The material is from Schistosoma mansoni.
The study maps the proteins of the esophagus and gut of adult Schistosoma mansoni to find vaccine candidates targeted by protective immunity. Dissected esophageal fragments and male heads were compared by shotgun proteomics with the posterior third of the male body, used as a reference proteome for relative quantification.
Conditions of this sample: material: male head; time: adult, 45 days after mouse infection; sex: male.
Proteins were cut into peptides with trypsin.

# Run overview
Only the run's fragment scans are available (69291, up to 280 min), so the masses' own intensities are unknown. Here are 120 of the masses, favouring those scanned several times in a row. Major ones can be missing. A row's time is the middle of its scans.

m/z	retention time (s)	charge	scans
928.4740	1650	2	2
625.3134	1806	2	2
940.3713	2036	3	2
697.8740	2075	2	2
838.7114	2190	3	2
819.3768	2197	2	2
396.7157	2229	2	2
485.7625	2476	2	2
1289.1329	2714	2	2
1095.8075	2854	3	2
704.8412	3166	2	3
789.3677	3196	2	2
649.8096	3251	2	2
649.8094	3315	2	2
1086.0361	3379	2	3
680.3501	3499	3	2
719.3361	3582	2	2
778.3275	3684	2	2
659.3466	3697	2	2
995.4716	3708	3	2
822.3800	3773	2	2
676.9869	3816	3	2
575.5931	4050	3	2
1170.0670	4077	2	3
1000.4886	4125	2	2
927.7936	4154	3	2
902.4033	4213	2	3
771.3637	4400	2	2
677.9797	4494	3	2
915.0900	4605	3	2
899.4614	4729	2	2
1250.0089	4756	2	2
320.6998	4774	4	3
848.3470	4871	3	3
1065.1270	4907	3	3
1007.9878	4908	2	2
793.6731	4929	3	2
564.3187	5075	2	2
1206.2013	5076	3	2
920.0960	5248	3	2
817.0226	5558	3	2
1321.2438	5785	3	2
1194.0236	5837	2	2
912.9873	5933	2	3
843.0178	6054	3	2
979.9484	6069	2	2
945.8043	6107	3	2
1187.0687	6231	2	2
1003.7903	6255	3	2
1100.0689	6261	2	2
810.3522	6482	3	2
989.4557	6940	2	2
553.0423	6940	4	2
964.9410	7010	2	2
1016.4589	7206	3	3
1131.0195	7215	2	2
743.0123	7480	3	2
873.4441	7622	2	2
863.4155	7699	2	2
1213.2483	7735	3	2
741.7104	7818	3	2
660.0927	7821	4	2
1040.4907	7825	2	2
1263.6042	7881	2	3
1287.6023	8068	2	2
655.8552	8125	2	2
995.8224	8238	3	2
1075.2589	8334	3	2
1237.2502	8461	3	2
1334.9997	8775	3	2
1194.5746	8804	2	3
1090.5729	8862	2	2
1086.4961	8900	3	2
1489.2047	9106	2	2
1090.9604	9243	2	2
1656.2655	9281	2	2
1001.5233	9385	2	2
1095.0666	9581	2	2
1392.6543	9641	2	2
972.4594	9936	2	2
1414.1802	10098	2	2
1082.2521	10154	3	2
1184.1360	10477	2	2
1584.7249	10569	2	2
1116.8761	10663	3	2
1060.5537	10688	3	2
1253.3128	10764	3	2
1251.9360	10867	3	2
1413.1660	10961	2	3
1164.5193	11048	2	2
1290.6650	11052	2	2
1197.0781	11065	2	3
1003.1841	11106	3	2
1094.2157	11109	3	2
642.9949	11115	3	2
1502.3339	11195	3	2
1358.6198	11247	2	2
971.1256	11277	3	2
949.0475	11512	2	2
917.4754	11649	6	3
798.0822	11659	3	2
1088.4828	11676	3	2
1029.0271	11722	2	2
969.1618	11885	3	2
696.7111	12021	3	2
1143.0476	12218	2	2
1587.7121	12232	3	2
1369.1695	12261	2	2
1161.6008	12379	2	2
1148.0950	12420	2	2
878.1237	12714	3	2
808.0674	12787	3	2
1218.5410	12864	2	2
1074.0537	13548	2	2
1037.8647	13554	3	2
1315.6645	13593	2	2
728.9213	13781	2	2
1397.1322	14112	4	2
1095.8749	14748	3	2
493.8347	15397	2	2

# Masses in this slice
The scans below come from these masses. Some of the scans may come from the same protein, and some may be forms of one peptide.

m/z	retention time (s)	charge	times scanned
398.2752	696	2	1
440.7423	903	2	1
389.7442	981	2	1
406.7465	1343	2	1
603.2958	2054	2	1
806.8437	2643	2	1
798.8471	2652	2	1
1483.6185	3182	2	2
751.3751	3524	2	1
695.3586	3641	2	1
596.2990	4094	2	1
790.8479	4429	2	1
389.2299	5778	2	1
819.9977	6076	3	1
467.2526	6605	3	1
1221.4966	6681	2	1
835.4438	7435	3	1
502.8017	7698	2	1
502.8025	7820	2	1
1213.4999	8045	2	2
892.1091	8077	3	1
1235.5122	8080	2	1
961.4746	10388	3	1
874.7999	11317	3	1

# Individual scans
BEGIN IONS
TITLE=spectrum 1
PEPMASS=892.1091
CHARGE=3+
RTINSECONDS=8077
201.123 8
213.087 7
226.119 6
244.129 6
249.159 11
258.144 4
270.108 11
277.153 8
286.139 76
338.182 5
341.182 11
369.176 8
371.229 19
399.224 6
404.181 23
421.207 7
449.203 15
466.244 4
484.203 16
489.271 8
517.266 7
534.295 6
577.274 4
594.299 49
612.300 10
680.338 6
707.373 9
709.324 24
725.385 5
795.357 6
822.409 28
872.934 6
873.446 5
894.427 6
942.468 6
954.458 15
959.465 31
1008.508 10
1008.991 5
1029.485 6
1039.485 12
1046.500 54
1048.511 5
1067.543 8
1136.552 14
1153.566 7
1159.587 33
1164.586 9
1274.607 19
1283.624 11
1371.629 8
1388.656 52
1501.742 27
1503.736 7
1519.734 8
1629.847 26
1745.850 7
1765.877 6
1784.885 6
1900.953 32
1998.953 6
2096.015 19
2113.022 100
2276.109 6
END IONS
Interpreted peaks: {"int IS": 201.123, "int PD": 213.087, "int DK": 244.129, "int LY-CO": 249.159, "a3": 258.144, "int PDG": 270.108, "int LY": 277.153, "b3": 286.139, "y2": 338.182, "int PDGV": 369.176, "a4": 371.229, "b4": 399.224, "int GDLY": 449.203, "y3": 466.244, "int PDGVD": 484.203, "y4-NH3": 577.274, "y4": 594.299, "int PDGVDK": 612.300, "y5": 709.324, "y6": 822.409, "y14++": 872.934, "y16-NH3++": 942.468, "y7": 959.465, "y8-NH3": 1029.485, "y8": 1046.500, "y18-NH3++": 1048.511, "y9": 1159.587, "y10": 1274.607, "y11-NH3": 1371.629, "y11": 1388.656, "y12": 1501.742, "y13": 1629.847, "y16": 1900.953, "y17-NH3": 1998.953, "y18-NH3": 2096.015, "y18": 2113.022, "y19": 2276.109}
Peptide matches:
1. IGDLYPDGVDKLNDISHLDQQYR, confident, 99%

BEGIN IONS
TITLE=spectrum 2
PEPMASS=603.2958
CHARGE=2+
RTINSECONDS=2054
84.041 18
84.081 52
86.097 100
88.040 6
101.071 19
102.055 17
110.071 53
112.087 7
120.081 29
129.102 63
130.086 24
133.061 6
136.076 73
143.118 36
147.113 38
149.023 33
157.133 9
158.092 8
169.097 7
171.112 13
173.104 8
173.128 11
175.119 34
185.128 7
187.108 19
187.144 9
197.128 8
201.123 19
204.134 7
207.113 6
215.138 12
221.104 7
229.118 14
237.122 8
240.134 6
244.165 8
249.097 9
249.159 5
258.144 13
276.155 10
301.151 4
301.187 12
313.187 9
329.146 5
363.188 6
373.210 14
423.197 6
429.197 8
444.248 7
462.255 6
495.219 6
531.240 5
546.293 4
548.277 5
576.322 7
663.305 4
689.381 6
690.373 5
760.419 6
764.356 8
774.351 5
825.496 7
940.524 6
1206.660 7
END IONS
Interpreted peaks: {"Imm-K-NH3": 84.081, "Imm-L/I": 86.097, "Imm-D": 88.040, "Imm-Q": 101.071, "Imm-E": 102.055, "y1-H2O": 129.102, "y1-NH3": 130.086, "a2": 143.118, "y1": 147.113, "b2": 171.112, "a3": 258.144, "y2": 276.155, "int ATQ": 301.151, "int QAL": 313.187, "y6": 689.381, "y7": 760.419}
Peptide matches:
1. AVDC(+57.02)ATQALEK, probable, 85%

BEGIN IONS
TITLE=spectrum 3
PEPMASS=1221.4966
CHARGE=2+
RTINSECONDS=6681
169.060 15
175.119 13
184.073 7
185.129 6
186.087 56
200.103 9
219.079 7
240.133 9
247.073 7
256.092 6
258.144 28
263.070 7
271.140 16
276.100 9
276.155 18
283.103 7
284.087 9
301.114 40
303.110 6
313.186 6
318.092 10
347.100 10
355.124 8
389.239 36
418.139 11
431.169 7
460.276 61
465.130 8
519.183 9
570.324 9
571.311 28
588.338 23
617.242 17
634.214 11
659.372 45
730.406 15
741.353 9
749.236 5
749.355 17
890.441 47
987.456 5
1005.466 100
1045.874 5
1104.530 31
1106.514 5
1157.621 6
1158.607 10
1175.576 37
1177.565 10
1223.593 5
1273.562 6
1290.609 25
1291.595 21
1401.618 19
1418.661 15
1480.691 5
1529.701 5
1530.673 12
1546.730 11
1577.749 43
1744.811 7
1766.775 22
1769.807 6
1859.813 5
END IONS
Interpreted peaks: {"b2-NH3": 169.060, "int AL": 185.129, "b2": 186.087, "int AQ": 200.103, "int MS": 219.079, "int DM": 247.073, "y2-H2O": 258.144, "int DM(+15.99)": 263.070, "int AAQ": 271.140, "int M(+15.99)Q": 276.100, "y2": 276.155, "b3-H2O": 283.103, "b3-NH3": 284.087, "b3": 301.114, "int C(+57.02)AA": 303.110, "int QAL": 313.186, "int SDD": 318.092, "int DC(+57.02)A": 347.100, "y3": 389.239, "int DC(+57.02)AA": 418.139, "int C(+57.02)AAQ": 431.169, "y4": 460.276, "int SDDM(+15.99)": 465.130, "b5": 519.183, "y5-H2O": 570.324, "y5-NH3": 571.311, "y5": 588.338, "b6": 634.214, "y6": 659.372, "y7": 730.406, "b7": 749.236, "y8": 890.441, "y9-H2O": 987.456, "y9": 1005.466, "y10": 1104.530, "y11": 1175.576, "y12-NH3": 1273.562, "y12": 1290.609, "y13-NH3": 1401.618, "y13": 1418.661, "y14-NH3": 1529.701, "y14": 1546.730, "y17-CH4SO": 1859.813}
Peptide matches:
1. NADMSDDM(+15.99)QQDAVDC(+57.02)AAQALEK, confident, 99%

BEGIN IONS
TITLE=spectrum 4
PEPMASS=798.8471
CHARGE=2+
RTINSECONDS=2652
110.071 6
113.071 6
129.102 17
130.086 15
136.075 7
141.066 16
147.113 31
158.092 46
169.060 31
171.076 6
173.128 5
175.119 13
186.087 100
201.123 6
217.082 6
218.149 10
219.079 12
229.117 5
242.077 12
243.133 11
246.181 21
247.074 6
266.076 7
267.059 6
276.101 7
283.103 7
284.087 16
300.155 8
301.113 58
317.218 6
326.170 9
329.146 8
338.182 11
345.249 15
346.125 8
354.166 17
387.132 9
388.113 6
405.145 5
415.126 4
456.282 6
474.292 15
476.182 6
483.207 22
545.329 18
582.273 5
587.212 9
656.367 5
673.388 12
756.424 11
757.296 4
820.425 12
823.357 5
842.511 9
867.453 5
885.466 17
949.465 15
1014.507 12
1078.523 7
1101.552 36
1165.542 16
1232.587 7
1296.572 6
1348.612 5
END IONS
Interpreted peaks: {"y1-H2O": 129.102, "y1-NH3": 130.086, "y1": 147.113, "a2": 158.092, "b2-NH3": 169.060, "b2": 186.087, "int EV-CO": 201.123, "int SE": 217.082, "int MS": 219.079, "int EV": 229.117, "y2": 246.181, "int DM": 247.074, "int M(+15.99)Q": 276.101, "b3-H2O": 283.103, "b3-NH3": 284.087, "int AEV": 300.155, "b3": 301.113, "int QAE": 329.146, "y3": 345.249, "int SEE": 346.125, "int EM(+15.99)Q-H2O": 387.132, "int EM(+15.99)Q": 405.145, "b4-NH3": 415.126, "y4-H2O": 456.282, "y4": 474.292, "int EM(+15.99)QA": 476.182, "y5": 545.329, "y6-NH3": 656.367, "y6": 673.388, "y7-CH4SO": 756.424, "y7": 820.425, "y8-CH4SO": 885.466, "y8": 949.465, "y9-CH4SO": 1014.507, "y10": 1165.542, "y11-CH4SO": 1232.587, "y11": 1296.572}
Peptide matches:
1. NADMSEEM(+15.99)QAEVVK, confident, 99%

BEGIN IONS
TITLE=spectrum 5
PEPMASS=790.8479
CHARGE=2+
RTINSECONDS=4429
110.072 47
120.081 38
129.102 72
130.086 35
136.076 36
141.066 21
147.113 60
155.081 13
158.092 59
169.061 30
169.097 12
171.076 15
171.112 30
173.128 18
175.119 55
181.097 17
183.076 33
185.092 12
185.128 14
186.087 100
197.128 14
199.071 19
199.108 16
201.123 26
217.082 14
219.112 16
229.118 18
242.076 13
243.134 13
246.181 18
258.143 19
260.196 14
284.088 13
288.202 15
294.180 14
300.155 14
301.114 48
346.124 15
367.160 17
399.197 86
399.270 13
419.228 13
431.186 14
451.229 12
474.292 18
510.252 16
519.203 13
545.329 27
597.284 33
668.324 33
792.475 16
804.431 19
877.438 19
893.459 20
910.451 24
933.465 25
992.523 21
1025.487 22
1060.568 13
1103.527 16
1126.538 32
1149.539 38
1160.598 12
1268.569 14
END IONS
Relative to scan 4, this peptide measures about 16.00 Da lighter. The peaks in common include scan 4's b2, b3, y1, y2, y4 and y5. Moved by the same mass: scan 4's y7 to 804.431, y8 to 933.465, y10 to 1149.539.
Interpreted peaks: {"y1-H2O": 129.102, "y1-NH3": 130.086, "y1": 147.113, "a2": 158.092, "b2-NH3": 169.061, "b2": 186.087, "y2": 246.181, "b3-NH3": 284.088, "int AEV": 300.155, "b3": 301.114, "int SEE": 346.124, "y4": 474.292, "y5": 545.329, "y7": 804.431, "y8": 933.465, "y10": 1149.539}
Peptide matches:
1. NADMSEEMQAEVVK, confident, 99%

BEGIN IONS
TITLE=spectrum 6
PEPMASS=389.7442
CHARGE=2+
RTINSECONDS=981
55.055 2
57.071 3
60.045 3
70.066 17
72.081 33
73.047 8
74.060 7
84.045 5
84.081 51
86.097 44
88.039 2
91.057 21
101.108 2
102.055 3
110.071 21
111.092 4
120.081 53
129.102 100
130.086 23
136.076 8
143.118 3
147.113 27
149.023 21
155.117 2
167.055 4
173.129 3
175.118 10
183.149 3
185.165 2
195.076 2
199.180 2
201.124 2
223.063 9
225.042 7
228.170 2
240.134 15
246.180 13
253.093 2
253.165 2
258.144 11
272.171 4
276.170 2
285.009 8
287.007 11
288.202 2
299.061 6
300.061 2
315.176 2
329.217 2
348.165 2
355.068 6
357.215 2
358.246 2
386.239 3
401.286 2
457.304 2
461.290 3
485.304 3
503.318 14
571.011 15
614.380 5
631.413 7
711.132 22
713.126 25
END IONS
Interpreted peaks: {"Imm-S": 60.045, "Imm-V": 72.081, "Imm-K-NH3": 84.081, "Imm-L/I": 86.097, "Imm-K": 101.108, "Imm-F": 120.081, "y1-H2O": 129.102, "y1-NH3": 130.086, "y1": 147.113, "y2-H2O": 228.170, "int GSI-H2O": 240.134, "y2": 246.180, "int GSI": 258.144, "b2": 276.170, "int GSIV": 357.215, "int KGSI": 386.239, "y5-H2O": 485.304, "y5": 503.318, "y6-NH3": 614.380, "y6": 631.413}
Peptide matches:
1. FKGSIVK, confident, 98%

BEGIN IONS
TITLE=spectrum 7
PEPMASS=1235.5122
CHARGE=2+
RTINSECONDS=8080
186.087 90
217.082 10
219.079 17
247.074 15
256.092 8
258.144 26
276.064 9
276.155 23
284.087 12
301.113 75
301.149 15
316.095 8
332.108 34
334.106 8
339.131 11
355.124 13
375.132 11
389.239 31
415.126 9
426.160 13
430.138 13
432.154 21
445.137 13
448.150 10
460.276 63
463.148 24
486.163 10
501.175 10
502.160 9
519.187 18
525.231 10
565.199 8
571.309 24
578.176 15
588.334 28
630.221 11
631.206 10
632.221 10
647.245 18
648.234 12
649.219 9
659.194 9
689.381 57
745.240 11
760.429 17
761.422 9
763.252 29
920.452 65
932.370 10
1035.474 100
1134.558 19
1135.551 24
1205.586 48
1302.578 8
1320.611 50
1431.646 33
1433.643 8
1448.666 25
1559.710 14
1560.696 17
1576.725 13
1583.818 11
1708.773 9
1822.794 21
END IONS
Interpreted peaks: {"b2": 186.087, "int SE": 217.082, "int MS": 219.079, "int DM": 247.074, "y2-H2O": 258.144, "int DC(+57.02)": 276.064, "y2": 276.155, "b3-NH3": 284.087, "b3": 301.113, "int ATQ": 301.149, "int DMS-H2O": 316.095, "int SED": 332.108, "int DMS": 334.106, "int DMQ": 375.132, "y3": 389.239, "b4-NH3": 415.126, "b4": 432.154, "int DC(+57.02)AT": 448.150, "y4": 460.276, "int DMSE": 463.148, "b5-H2O": 501.175, "b5-NH3": 502.160, "b5": 519.187, "y5-NH3": 571.309, "y5": 588.334, "b6-H2O": 630.221, "b6-NH3": 631.206, "b6": 648.234, "y6": 689.381, "b7-H2O": 745.240, "b7": 763.252, "y8": 920.452, "y9": 1035.474, "y11": 1205.586, "y12": 1320.611, "y13-NH3": 1431.646, "y13": 1448.666, "y14-NH3": 1559.710, "y14": 1576.725, "y16": 1822.794}
Peptide matches:
1. NADMSEDMQQDAVDC(+57.02)ATQALEK, confident, 99%

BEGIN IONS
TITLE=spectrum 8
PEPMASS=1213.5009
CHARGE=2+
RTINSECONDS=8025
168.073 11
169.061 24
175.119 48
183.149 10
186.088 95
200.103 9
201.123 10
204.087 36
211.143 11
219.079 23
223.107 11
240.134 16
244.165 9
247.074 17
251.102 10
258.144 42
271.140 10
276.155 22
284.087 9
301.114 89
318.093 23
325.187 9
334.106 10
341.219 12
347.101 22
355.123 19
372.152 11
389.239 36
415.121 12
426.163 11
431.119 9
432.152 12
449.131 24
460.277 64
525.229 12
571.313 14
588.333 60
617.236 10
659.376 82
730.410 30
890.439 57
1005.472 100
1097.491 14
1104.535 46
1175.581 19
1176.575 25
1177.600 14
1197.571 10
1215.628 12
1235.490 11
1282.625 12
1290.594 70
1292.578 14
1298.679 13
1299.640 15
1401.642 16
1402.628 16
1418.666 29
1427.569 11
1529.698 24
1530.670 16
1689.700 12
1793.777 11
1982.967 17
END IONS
Relative to scan 3, this peptide measures about 15.99 Da lighter. The peaks in common include scan 3's y6, y7, y8, y9, y10, y11, y12 and y13.
Interpreted peaks: {"b2-NH3": 169.061, "b2": 186.088, "int AQ": 200.103, "int MS": 219.079, "int DM": 247.074, "y2-H2O": 258.144, "int AAQ": 271.140, "y2": 276.155, "b3-NH3": 284.087, "b3": 301.114, "int SDD": 318.093, "int DMS": 334.106, "int DC(+57.02)A": 347.101, "int QQD": 372.152, "y3": 389.239, "b4-NH3": 415.121, "b4": 432.152, "int DMSD": 449.131, "y4": 460.277, "y5-NH3": 571.313, "y5": 588.333, "y6": 659.376, "y7": 730.410, "y8": 890.439, "y9": 1005.472, "y10": 1104.535, "y11": 1175.581, "y11 iso1": 1176.575, "y12": 1290.594, "y13-NH3": 1401.642, "y13": 1418.666, "y14-NH3": 1529.698}
Peptide matches:
1. NADMSDDMQQDAVDC(+57.02)AAQALEK, confident, 99%

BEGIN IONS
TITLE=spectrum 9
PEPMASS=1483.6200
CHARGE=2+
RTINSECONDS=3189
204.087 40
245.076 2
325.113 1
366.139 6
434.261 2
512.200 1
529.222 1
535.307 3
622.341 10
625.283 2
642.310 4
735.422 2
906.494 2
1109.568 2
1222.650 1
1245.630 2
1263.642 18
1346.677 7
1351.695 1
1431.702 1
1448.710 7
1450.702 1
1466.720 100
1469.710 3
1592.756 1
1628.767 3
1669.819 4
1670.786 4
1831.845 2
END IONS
Interpreted peaks: {"oxonium HexNAc": 204.087, "b2": 245.076, "oxonium HexHexNAc": 366.139, "y4": 434.261, "b5-NH3": 512.200, "b5": 529.222, "y5": 535.307, "y6": 622.341, "b6-NH3": 625.283, "b6": 642.310, "y7": 735.422, "y9": 906.494, "Y0": 1263.642, "Y1": 1466.720, "Y2": 1669.819, "Y3": 1831.845}
Peptide matches:
1. DEIGNISTSTVK with an N-glycan of about 1703 Da, composition not settled, probable, 90%

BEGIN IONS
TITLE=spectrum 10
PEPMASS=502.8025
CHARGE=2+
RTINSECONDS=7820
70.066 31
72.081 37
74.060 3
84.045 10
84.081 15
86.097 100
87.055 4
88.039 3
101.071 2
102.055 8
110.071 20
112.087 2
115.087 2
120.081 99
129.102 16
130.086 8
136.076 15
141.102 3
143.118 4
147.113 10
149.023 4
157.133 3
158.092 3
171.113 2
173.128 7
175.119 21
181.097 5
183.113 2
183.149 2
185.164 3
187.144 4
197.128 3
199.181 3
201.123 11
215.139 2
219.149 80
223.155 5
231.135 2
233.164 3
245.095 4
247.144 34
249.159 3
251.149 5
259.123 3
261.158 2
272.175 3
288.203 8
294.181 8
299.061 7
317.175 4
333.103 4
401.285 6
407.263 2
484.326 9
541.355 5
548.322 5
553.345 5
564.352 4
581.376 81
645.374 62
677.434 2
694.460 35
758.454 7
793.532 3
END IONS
Interpreted peaks: {"Imm-P": 70.066, "Imm-V": 72.081, "Imm-L/I": 86.097, "Imm-R-NH3": 112.087, "Imm-F": 120.081, "y1-NH3": 158.092, "y1": 175.119, "a2": 219.149, "int PM(+15.99)": 245.095, "b2": 247.144, "y2": 288.203, "y3": 401.285, "y4-CH4SO": 484.326, "y4": 548.322, "y5-CH4SO": 581.376, "y5": 645.374, "y6-CH4SO": 694.460, "y6": 758.454, "y7-CH4SO": 793.532}
Peptide matches:
1. FVLPM(+15.99)ILR, confident, 99%

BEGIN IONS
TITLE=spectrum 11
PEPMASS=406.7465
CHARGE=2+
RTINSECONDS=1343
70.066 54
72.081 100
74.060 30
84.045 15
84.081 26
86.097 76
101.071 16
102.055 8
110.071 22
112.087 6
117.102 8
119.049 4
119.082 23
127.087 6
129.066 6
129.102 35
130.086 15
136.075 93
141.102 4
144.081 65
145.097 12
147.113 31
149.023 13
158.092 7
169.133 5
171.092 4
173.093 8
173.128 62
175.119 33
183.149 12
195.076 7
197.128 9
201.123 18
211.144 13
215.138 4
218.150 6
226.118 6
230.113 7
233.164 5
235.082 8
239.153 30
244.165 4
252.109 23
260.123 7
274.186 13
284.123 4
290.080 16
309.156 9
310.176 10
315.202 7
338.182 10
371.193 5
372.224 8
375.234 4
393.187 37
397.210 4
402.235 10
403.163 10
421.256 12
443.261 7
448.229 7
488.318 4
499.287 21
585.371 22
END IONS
Interpreted peaks: {"Imm-P": 70.066, "Imm-V": 72.081, "a1": 74.060, "Imm-K-NH3": 84.081, "Imm-L/I": 86.097, "y1-H2O": 129.102, "y1-NH3": 130.086, "y1": 147.113, "a2": 173.128, "b2": 201.123, "y2": 218.150, "y4": 402.235, "y5": 499.287}
Peptide matches:
1. TVLPPSAK, confident, 99%

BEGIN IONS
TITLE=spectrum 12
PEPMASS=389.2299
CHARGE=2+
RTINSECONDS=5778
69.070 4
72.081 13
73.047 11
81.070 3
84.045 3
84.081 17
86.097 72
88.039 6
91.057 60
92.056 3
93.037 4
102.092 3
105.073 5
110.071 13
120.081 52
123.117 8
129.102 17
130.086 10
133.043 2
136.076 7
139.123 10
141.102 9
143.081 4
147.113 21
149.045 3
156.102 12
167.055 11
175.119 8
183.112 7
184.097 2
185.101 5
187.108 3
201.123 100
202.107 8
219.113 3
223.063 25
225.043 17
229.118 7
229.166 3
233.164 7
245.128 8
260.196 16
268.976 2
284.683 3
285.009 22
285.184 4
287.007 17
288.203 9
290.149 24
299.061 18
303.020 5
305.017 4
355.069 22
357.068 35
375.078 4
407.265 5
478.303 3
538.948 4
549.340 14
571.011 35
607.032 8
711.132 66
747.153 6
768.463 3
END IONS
Interpreted peaks: {"Imm-K-NH3": 84.081, "Imm-L/I": 86.097, "a1": 88.039, "Imm-F": 120.081, "y1-H2O": 129.102, "y1-NH3": 130.086, "y1": 147.113, "a2": 201.123, "b2": 229.118, "y2": 260.196, "int AAF": 290.149, "y3": 407.265, "y4": 478.303, "y5": 549.340}
Peptide matches:
1. DIAAFIK, confident, 99%

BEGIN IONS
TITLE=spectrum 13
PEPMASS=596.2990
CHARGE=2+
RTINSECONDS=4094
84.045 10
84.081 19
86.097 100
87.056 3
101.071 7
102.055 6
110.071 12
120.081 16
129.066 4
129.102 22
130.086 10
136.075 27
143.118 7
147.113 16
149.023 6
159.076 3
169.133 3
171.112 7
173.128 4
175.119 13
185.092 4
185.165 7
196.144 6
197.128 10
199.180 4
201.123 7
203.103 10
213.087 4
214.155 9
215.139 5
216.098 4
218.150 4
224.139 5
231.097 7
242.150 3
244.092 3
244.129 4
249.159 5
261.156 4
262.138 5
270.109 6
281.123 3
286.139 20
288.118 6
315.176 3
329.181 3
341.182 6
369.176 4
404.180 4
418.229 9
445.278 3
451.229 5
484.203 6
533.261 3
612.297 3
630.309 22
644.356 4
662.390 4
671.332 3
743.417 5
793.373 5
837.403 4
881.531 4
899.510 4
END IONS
Compared with scan 1, the neutral mass is about 1482.72 Da lighter. The peaks in common include scan 1's b3. Shifted by that mass: that scan's y16 to 418.229 (y4 here), y18 to 630.309 (y6 here), y19 to 793.373 (y7 here).
Interpreted peaks: {"Imm-K-NH3": 84.081, "Imm-L/I": 86.097, "y1-H2O": 129.102, "y1-NH3": 130.086, "Imm-Y": 136.075, "a2": 143.118, "y1": 147.113, "b2": 171.112, "int PD-CO": 185.092, "int PD": 213.087, "y2-H2O": 244.129, "y2": 262.138, "int PDG": 270.109, "b3": 286.139, "int PDGV": 369.176, "y4": 418.229, "int PDGVD": 484.203, "y5": 533.261, "y6-H2O": 612.297, "y6": 630.309, "y7": 793.373}
Peptide matches:
1. IGDLYPDGVDK, confident, 99%

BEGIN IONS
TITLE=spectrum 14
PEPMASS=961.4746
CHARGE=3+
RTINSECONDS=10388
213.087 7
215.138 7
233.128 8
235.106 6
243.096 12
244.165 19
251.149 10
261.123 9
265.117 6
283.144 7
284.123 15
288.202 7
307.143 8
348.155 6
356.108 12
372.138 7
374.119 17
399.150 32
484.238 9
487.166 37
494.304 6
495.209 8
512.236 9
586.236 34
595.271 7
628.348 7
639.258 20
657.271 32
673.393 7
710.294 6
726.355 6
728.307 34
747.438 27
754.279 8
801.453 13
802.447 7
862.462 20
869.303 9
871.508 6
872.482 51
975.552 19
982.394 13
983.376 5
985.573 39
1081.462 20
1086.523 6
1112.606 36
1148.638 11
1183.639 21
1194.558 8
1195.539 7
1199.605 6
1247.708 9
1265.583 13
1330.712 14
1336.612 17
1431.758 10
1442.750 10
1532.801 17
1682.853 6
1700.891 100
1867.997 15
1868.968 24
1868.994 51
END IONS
Interpreted peaks: {"b2": 235.106, "y2": 244.165, "y4": 494.304, "y7": 871.508, "y12": 1442.750, "y14-H2O": 1700.891}
Peptide matches:
1. FSGNTYFYSPYLTDNQLTYIHLPK, possible, 60%

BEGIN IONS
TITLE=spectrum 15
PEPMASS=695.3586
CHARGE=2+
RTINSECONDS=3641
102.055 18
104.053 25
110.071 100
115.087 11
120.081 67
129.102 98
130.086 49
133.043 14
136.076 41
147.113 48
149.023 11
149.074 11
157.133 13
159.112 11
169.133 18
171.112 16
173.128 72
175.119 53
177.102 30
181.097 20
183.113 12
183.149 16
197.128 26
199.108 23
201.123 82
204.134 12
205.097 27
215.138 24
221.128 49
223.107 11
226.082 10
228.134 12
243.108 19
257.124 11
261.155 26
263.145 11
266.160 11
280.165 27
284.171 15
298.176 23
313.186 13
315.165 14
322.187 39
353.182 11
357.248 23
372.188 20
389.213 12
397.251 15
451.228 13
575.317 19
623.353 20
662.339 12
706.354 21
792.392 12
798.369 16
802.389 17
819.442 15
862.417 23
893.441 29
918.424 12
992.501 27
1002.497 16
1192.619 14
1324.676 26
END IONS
Interpreted peaks: {"Imm-M": 104.053, "y1-H2O": 129.102, "y1-NH3": 130.086, "y1": 147.113, "a2": 173.128, "b2-H2O": 183.113, "b2": 201.123, "y2": 261.155, "b3": 315.165, "y3-NH3": 372.188, "y3": 389.213, "y5": 575.317, "y6": 706.354, "b7-NH3": 798.369, "y7": 819.442}
Peptide matches:
1. SLNQQLMSVQNK, confident, 99%
Likely also present: VPTVVTSTSC(+57.02)PIK, charge 2, m/z 694.88; its peaks: b2 197.128, b3 298.176, y3 357.248, y7 792.392, y8 893.441, y9 992.501, y11 1192.619

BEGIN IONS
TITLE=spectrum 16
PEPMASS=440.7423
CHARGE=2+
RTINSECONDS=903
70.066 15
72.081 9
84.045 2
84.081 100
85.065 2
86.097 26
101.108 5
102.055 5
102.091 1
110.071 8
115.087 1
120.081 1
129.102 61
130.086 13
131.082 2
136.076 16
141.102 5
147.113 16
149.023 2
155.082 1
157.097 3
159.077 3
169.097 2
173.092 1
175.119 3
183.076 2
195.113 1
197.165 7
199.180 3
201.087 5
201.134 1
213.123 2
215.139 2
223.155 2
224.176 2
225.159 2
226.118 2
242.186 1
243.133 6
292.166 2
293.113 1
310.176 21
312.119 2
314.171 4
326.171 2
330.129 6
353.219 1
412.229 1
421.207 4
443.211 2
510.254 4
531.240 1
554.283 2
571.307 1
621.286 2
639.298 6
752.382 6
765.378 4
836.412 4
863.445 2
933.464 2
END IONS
Interpreted peaks: {"Imm-E-H2O": 84.045, "Imm-K-NH3": 84.081, "Imm-L/I": 86.097, "a1": 101.108, "Imm-E": 102.055, "y1-H2O": 129.102, "y1-NH3": 130.086, "Imm-Y": 136.076, "y1": 147.113, "b4-NH3++": 213.123, "b2-H2O": 224.176, "b2-NH3": 225.159, "b2": 242.186, "y2-H2O": 292.166, "y2": 310.176, "int EAE-H2O": 312.119, "int LEA": 314.171, "int EAE": 330.129, "b3-H2O": 353.219, "y3-H2O": 421.207, "int LEAE": 443.211, "y4": 510.254, "b5-NH3": 554.283, "b5": 571.307, "y5-H2O": 621.286, "y5": 639.298, "y6": 752.382}
Peptide matches:
1. KLEAEYK, confident, 99%

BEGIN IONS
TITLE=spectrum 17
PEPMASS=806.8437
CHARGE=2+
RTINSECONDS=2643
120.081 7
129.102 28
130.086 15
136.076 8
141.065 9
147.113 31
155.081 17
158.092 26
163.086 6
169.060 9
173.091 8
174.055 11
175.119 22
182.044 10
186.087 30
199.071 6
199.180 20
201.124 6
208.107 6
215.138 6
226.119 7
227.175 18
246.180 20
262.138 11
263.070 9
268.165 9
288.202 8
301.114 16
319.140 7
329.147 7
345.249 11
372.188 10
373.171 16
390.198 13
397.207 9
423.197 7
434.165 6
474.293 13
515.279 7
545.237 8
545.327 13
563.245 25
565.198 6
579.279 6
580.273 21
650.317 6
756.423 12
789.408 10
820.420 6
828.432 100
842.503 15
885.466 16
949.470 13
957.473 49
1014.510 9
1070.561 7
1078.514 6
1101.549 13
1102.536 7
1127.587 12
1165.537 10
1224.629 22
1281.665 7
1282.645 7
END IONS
Against scan 4, the neutral mass is about 15.99 Da heavier. Shared peaks include scan 4's y1, y2, y3, y4, y5, y7, y8 and y10.
Interpreted peaks: {"y1-H2O": 129.102, "y1-NH3": 130.086, "y1": 147.113, "a2": 158.092, "b2-NH3": 169.060, "b2": 186.087, "y2": 246.180, "b3": 301.114, "int QAE": 329.147, "y3": 345.249, "y4": 474.293, "y5": 545.327, "y7-CH4SO": 756.423, "y7": 820.420, "y8-CH4SO": 885.466, "y8": 949.470, "y9-CH4SO": 1014.510, "y9": 1078.514, "y10": 1165.537}
Peptide matches:
1. NADM(+15.99)SEEM(+15.99)QAEVVK, confident, 99%
Likely also present: ATASGPGIEPTGNQVGR, charge 2, m/z 806.41; its peaks: b2 173.091, y1 175.119, y8 828.432, y9 957.473, y10 1070.561, y12 1224.629

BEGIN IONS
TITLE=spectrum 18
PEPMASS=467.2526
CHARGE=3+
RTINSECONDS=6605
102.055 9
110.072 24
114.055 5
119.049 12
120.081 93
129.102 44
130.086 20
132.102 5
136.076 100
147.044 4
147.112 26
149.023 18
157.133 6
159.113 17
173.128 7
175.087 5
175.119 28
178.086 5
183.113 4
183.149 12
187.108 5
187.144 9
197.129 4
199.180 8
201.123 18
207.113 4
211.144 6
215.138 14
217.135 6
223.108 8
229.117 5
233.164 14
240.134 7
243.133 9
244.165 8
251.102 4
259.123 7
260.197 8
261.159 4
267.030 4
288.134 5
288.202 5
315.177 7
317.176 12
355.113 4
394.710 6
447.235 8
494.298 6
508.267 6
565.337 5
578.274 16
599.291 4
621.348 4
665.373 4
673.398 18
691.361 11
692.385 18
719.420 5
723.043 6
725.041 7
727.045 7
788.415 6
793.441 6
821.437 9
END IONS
Interpreted peaks: {"Imm-E": 102.055, "Imm-F": 120.081, "y1-H2O": 129.102, "y1-NH3": 130.086, "Imm-Y": 136.076, "y1": 147.112, "a2": 223.108, "b2": 251.102, "y2": 260.197, "y4": 494.298, "y5": 565.337, "y7": 793.441}
Peptide matches:
1. YSVEKDIASFIK, confident, 99%

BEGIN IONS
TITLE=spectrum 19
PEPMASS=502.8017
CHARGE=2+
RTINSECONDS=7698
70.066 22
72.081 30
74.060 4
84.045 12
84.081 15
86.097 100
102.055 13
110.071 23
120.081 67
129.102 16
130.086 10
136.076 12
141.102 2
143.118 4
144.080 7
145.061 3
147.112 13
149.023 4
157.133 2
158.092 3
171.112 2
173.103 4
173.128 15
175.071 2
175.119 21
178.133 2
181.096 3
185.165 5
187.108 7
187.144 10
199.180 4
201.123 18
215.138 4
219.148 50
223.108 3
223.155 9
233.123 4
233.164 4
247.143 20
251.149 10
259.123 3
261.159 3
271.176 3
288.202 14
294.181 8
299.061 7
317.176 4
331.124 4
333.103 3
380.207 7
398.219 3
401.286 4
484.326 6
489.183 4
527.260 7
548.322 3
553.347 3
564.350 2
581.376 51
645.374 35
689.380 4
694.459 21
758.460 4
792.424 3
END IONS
Same precursor as scan 10, but 2 min earlier. Shared peaks include that scan's b2, y1, y2, y3, y4, y5 and y6.
Interpreted peaks: {"Imm-P": 70.066, "Imm-V": 72.081, "Imm-L/I": 86.097, "Imm-F": 120.081, "y1-NH3": 158.092, "y1": 175.119, "a2": 219.148, "b2": 247.143, "y2-NH3": 271.176, "y2": 288.202, "y3": 401.286, "y4-CH4SO": 484.326, "y4": 548.322, "y5-CH4SO": 581.376, "y5": 645.374, "y6-CH4SO": 694.459, "y6": 758.460}
Peptide matches:
1. FVLPM(+15.99)ILR, confident, 99%

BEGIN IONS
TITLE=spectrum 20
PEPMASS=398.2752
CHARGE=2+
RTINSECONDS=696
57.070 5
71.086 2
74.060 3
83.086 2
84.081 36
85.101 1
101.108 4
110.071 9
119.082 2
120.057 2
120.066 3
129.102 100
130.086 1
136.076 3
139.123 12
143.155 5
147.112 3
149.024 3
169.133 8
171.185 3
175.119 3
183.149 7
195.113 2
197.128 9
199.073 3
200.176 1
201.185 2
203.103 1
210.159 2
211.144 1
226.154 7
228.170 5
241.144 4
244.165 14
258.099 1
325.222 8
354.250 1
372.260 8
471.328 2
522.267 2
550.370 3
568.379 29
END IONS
Interpreted peaks: {"Imm-K-NH3": 84.081, "a1": 101.108, "y1-H2O": 129.102, "y1-NH3": 130.086, "y1": 147.112, "a2": 200.176, "b2-H2O": 210.159, "b2-NH3": 211.144, "y2-H2O": 226.154, "b2": 228.170, "y2": 244.165, "b3": 325.222, "y3-H2O": 354.250, "y3": 372.260, "y4": 471.328, "y5": 568.379}
Peptide matches:
1. KVPVKPK, confident, 99%

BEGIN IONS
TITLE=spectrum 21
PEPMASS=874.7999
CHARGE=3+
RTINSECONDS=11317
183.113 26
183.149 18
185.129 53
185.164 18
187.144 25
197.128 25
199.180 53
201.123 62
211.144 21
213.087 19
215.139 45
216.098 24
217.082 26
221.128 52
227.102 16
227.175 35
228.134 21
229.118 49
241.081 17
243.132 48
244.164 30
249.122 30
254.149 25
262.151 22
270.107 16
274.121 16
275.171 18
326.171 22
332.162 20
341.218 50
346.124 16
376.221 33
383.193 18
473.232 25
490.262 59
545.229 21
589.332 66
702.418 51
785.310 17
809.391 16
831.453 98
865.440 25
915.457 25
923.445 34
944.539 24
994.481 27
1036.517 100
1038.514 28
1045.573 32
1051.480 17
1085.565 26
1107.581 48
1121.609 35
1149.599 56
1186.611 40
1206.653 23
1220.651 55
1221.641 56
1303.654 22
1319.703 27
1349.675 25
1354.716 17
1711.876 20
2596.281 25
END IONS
Interpreted peaks: {"a2": 199.180, "y2-NH3": 201.123, "b2": 227.175, "y3": 275.171, "y4": 376.221, "y5-NH3": 473.232, "y5": 490.262, "y6": 589.332, "y7": 702.418, "y8": 831.453, "b7": 865.440, "y9": 944.539, "b9": 1036.517, "y10": 1045.573, "a10": 1121.609, "b10": 1149.599, "b11": 1220.651, "y12": 1303.654, "b12": 1319.703}
Peptide matches:
1. LIEVSHWGNIAVEETLEIVNTGAK, confident, 99%

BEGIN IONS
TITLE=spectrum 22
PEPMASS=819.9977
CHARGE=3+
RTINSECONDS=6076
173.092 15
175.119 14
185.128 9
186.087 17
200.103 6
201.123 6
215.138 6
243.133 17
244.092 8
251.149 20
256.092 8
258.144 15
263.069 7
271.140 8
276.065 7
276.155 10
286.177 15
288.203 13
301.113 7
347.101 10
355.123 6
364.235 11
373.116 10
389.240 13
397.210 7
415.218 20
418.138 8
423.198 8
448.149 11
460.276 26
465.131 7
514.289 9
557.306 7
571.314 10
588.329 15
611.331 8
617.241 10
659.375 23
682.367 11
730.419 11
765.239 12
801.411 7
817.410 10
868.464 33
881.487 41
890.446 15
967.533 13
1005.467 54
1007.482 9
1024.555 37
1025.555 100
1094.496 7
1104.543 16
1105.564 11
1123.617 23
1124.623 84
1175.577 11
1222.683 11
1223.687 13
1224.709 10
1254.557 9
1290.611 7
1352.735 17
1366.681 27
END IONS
Compared with scan 3, this peptide measures about 15.99 Da heavier. Shared peaks include scan 3's y5, y6, y7, y8, y9, y10, y11 and y12. Shifted by that mass: scan 3's b7 to 765.239.
Interpreted peaks: {"b2": 186.087, "y2-H2O": 258.144, "int AAQ": 271.140, "y2": 276.155, "b3": 301.113, "int DC(+57.02)A": 347.101, "y3": 389.240, "int DC(+57.02)AA": 418.138, "b4": 448.149, "y4": 460.276, "int DM(+15.99)SD": 465.131, "y5-NH3": 571.314, "y5": 588.329, "y6": 659.375, "y7": 730.419, "b7": 765.239, "y8": 890.446, "y9": 1005.467, "y10": 1104.543, "y11": 1175.577, "y12": 1290.611}
Peptide matches:
1. NADM(+15.99)SDDM(+15.99)QQDAVDC(+57.02)AAQALEK, confident, 99%

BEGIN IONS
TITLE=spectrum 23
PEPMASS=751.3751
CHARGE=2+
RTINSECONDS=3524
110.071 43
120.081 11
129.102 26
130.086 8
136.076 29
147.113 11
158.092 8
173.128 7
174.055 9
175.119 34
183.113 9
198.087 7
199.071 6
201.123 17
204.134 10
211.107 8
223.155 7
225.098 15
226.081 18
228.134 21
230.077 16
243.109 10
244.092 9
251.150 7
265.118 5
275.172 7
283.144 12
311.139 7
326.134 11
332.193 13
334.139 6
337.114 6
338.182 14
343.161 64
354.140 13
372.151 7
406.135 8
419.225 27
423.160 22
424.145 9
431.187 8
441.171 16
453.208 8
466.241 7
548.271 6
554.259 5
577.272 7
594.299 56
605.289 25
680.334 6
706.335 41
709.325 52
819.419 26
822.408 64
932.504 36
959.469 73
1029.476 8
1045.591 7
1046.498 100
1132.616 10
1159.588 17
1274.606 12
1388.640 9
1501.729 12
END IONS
Against scan 1, this peptide measures about 1172.57 Da lighter. Recurring here: scan 1's y3, y4, y5, y6, y7, y8, y9 and y10.
Interpreted peaks: {"Imm-H": 110.071, "Imm-Y": 136.076, "y1-NH3": 158.092, "int IS-CO": 173.128, "y1": 175.119, "int IS-H2O": 183.113, "int IS": 201.123, "b2-NH3": 211.107, "int HL-CO": 223.155, "int SH": 225.098, "b2": 228.134, "int ND": 230.077, "int DQ": 244.092, "int HL": 251.150, "b3-NH3": 326.134, "y2": 338.182, "b3": 343.161, "int DQQ": 372.151, "int DISH": 453.208, "y3": 466.241, "y4-NH3": 577.272, "y4": 594.299, "b6": 680.334, "y5": 709.325, "y6": 822.408, "y7": 959.469, "y8-NH3": 1029.476, "y8": 1046.498, "y9": 1159.588, "y10": 1274.606, "precursor": 1501.729}
Peptide matches:
1. LNDISHLDQQYR, confident, 99%

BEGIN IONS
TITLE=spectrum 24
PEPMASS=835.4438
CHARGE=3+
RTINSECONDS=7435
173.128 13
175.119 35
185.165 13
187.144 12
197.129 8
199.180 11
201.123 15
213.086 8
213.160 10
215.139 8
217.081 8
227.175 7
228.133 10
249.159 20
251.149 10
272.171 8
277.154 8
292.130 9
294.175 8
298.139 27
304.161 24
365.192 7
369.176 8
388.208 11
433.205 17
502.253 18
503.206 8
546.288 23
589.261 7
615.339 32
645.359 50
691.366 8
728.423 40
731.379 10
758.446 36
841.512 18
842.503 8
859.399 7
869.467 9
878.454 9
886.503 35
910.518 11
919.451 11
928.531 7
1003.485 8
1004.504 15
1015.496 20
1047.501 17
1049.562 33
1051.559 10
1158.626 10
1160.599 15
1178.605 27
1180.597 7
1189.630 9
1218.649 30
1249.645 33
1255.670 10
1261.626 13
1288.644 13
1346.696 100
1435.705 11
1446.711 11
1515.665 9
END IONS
Interpreted peaks: {"int LS-CO": 173.128, "y1": 175.119, "int IV-CO": 185.165, "int IL-CO": 199.180, "int LS": 201.123, "int IV": 213.160, "int SE": 217.081, "int IL": 227.175, "int NI": 228.133, "b2": 251.149, "int YQ": 292.130, "int PAE": 298.139, "y2": 304.161, "int HNI": 365.192, "b3": 388.208, "y3": 433.205, "b4": 502.253, "y4": 546.288, "int PAEYQ": 589.261, "b5": 615.339, "y5": 645.359, "b6": 728.423, "y6": 758.446, "b7": 841.512, "y7-NH3": 869.467, "y7": 886.503, "b8-H2O": 910.518, "b8": 928.531, "y8": 1049.562, "b10": 1158.626, "y9-H2O": 1160.599, "y9": 1178.605, "y10": 1249.645, "b11": 1255.670, "y11": 1346.696}
Peptide matches:
1. IHHNILLSETPAEYQIVIEER, confident, 99%

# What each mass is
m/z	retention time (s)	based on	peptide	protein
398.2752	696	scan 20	KVPVKPK	Dolichyl-diphosphooligosaccharide--protein glycosyltransferase subunit 1 (A0A3Q0KK07)
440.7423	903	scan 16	KLEAEYK	Dolichyl-diphosphooligosaccharide--protein glycosyltransferase subunit 1 (A0A3Q0KK07)
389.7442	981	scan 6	FKGSIVK	Dolichyl-diphosphooligosaccharide--protein glycosyltransferase subunit 1 (A0A3Q0KK07)
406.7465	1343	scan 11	TVLPPSAK	Dolichyl-diphosphooligosaccharide--protein glycosyltransferase subunit 1 (A0A3Q0KK07)
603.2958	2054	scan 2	AVDC(+57.02)ATQALEK	Dynein light chain (A0A3Q0KV39)
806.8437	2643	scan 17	NADM(+15.99)SEEM(+15.99)QAEVVK	a variant or close relative of Dynein light chain (A0A3Q0KV39)
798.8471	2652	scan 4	NADMSEEM(+15.99)QAEVVK	a variant or close relative of Dynein light chain (A0A3Q0KV39)
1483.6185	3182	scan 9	DEIGNISTSTVK plus an N-glycan near 1703 Da; its composition is open	Dolichyl-diphosphooligosaccharide--protein glycosyltransferase subunit 1 (A0A3Q0KK07)
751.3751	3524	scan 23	LNDISHLDQQYR	Dolichyl-diphosphooligosaccharide--protein glycosyltransferase subunit 1 (A0A3Q0KK07)
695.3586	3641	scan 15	SLNQQLMSVQNK	Dolichyl-diphosphooligosaccharide--protein glycosyltransferase subunit 1 (A0A3Q0KK07)
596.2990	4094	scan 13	IGDLYPDGVDK	Dolichyl-diphosphooligosaccharide--protein glycosyltransferase subunit 1 (A0A3Q0KK07)
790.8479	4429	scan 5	NADMSEEMQAEVVK	a variant or close relative of Dynein light chain (A0A3Q0KV39)
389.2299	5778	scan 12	DIAAFIK	Dynein light chain (A0A3Q0KV39)
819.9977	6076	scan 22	NADM(+15.99)SDDM(+15.99)QQDAVDC(+57.02)AAQALEK	a variant or close relative of Dynein light chain (A0A3Q0KV39)
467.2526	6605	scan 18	YSVEKDIASFIK	a variant or close relative of Dynein light chain (A0A3Q0KV39)
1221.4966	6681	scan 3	NADMSDDM(+15.99)QQDAVDC(+57.02)AAQALEK	a variant or close relative of Dynein light chain (A0A3Q0KV39)
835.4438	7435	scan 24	IHHNILLSETPAEYQIVIEER	Dolichyl-diphosphooligosaccharide--protein glycosyltransferase subunit 1 (A0A3Q0KK07)
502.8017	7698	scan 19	FVLPM(+15.99)ILR	Dolichyl-diphosphooligosaccharide--protein glycosyltransferase subunit 1 (A0A3Q0KK07)
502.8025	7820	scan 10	FVLPM(+15.99)ILR	Dolichyl-diphosphooligosaccharide--protein glycosyltransferase subunit 1 (A0A3Q0KK07)
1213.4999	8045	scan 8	NADMSDDMQQDAVDC(+57.02)AAQALEK	a variant or close relative of Dynein light chain (A0A3Q0KV39)
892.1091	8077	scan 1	IGDLYPDGVDKLNDISHLDQQYR	Dolichyl-diphosphooligosaccharide--protein glycosyltransferase subunit 1 (A0A3Q0KK07)
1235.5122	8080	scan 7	NADMSEDMQQDAVDC(+57.02)ATQALEK	Dynein light chain (A0A3Q0KV39)
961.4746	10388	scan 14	FSGNTYFYSPYLTDNQLTYIHLPK (uncertain)	Dolichyl-diphosphooligosaccharide--protein glycosyltransferase subunit 1 (A0A3Q0KK07), if the peptide is right
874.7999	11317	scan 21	LIEVSHWGNIAVEETLEIVNTGAK	Dolichyl-diphosphooligosaccharide--protein glycosyltransferase subunit 1 (A0A3Q0KK07)

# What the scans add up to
- Scans 1, 6, 9, 10, 11, 13, 15, 16, 19, 20, 21, 23 and 24: 12 peptides of Dolichyl-diphosphooligosaccharide--protein glycosyltransferase subunit 1 (A0A3Q0KK07). These scans cover residues 26-53, 73-79, 205-228, 253-260, 266-277, 401-408 and 489-530 of its 578 residues. Scan 14 may belong here too.
- Scans 2, 3, 4, 5, 7, 8, 12, 17, 18 and 22: 6 peptides of Dynein light chain (A0A3Q0KV39) or of its close relatives.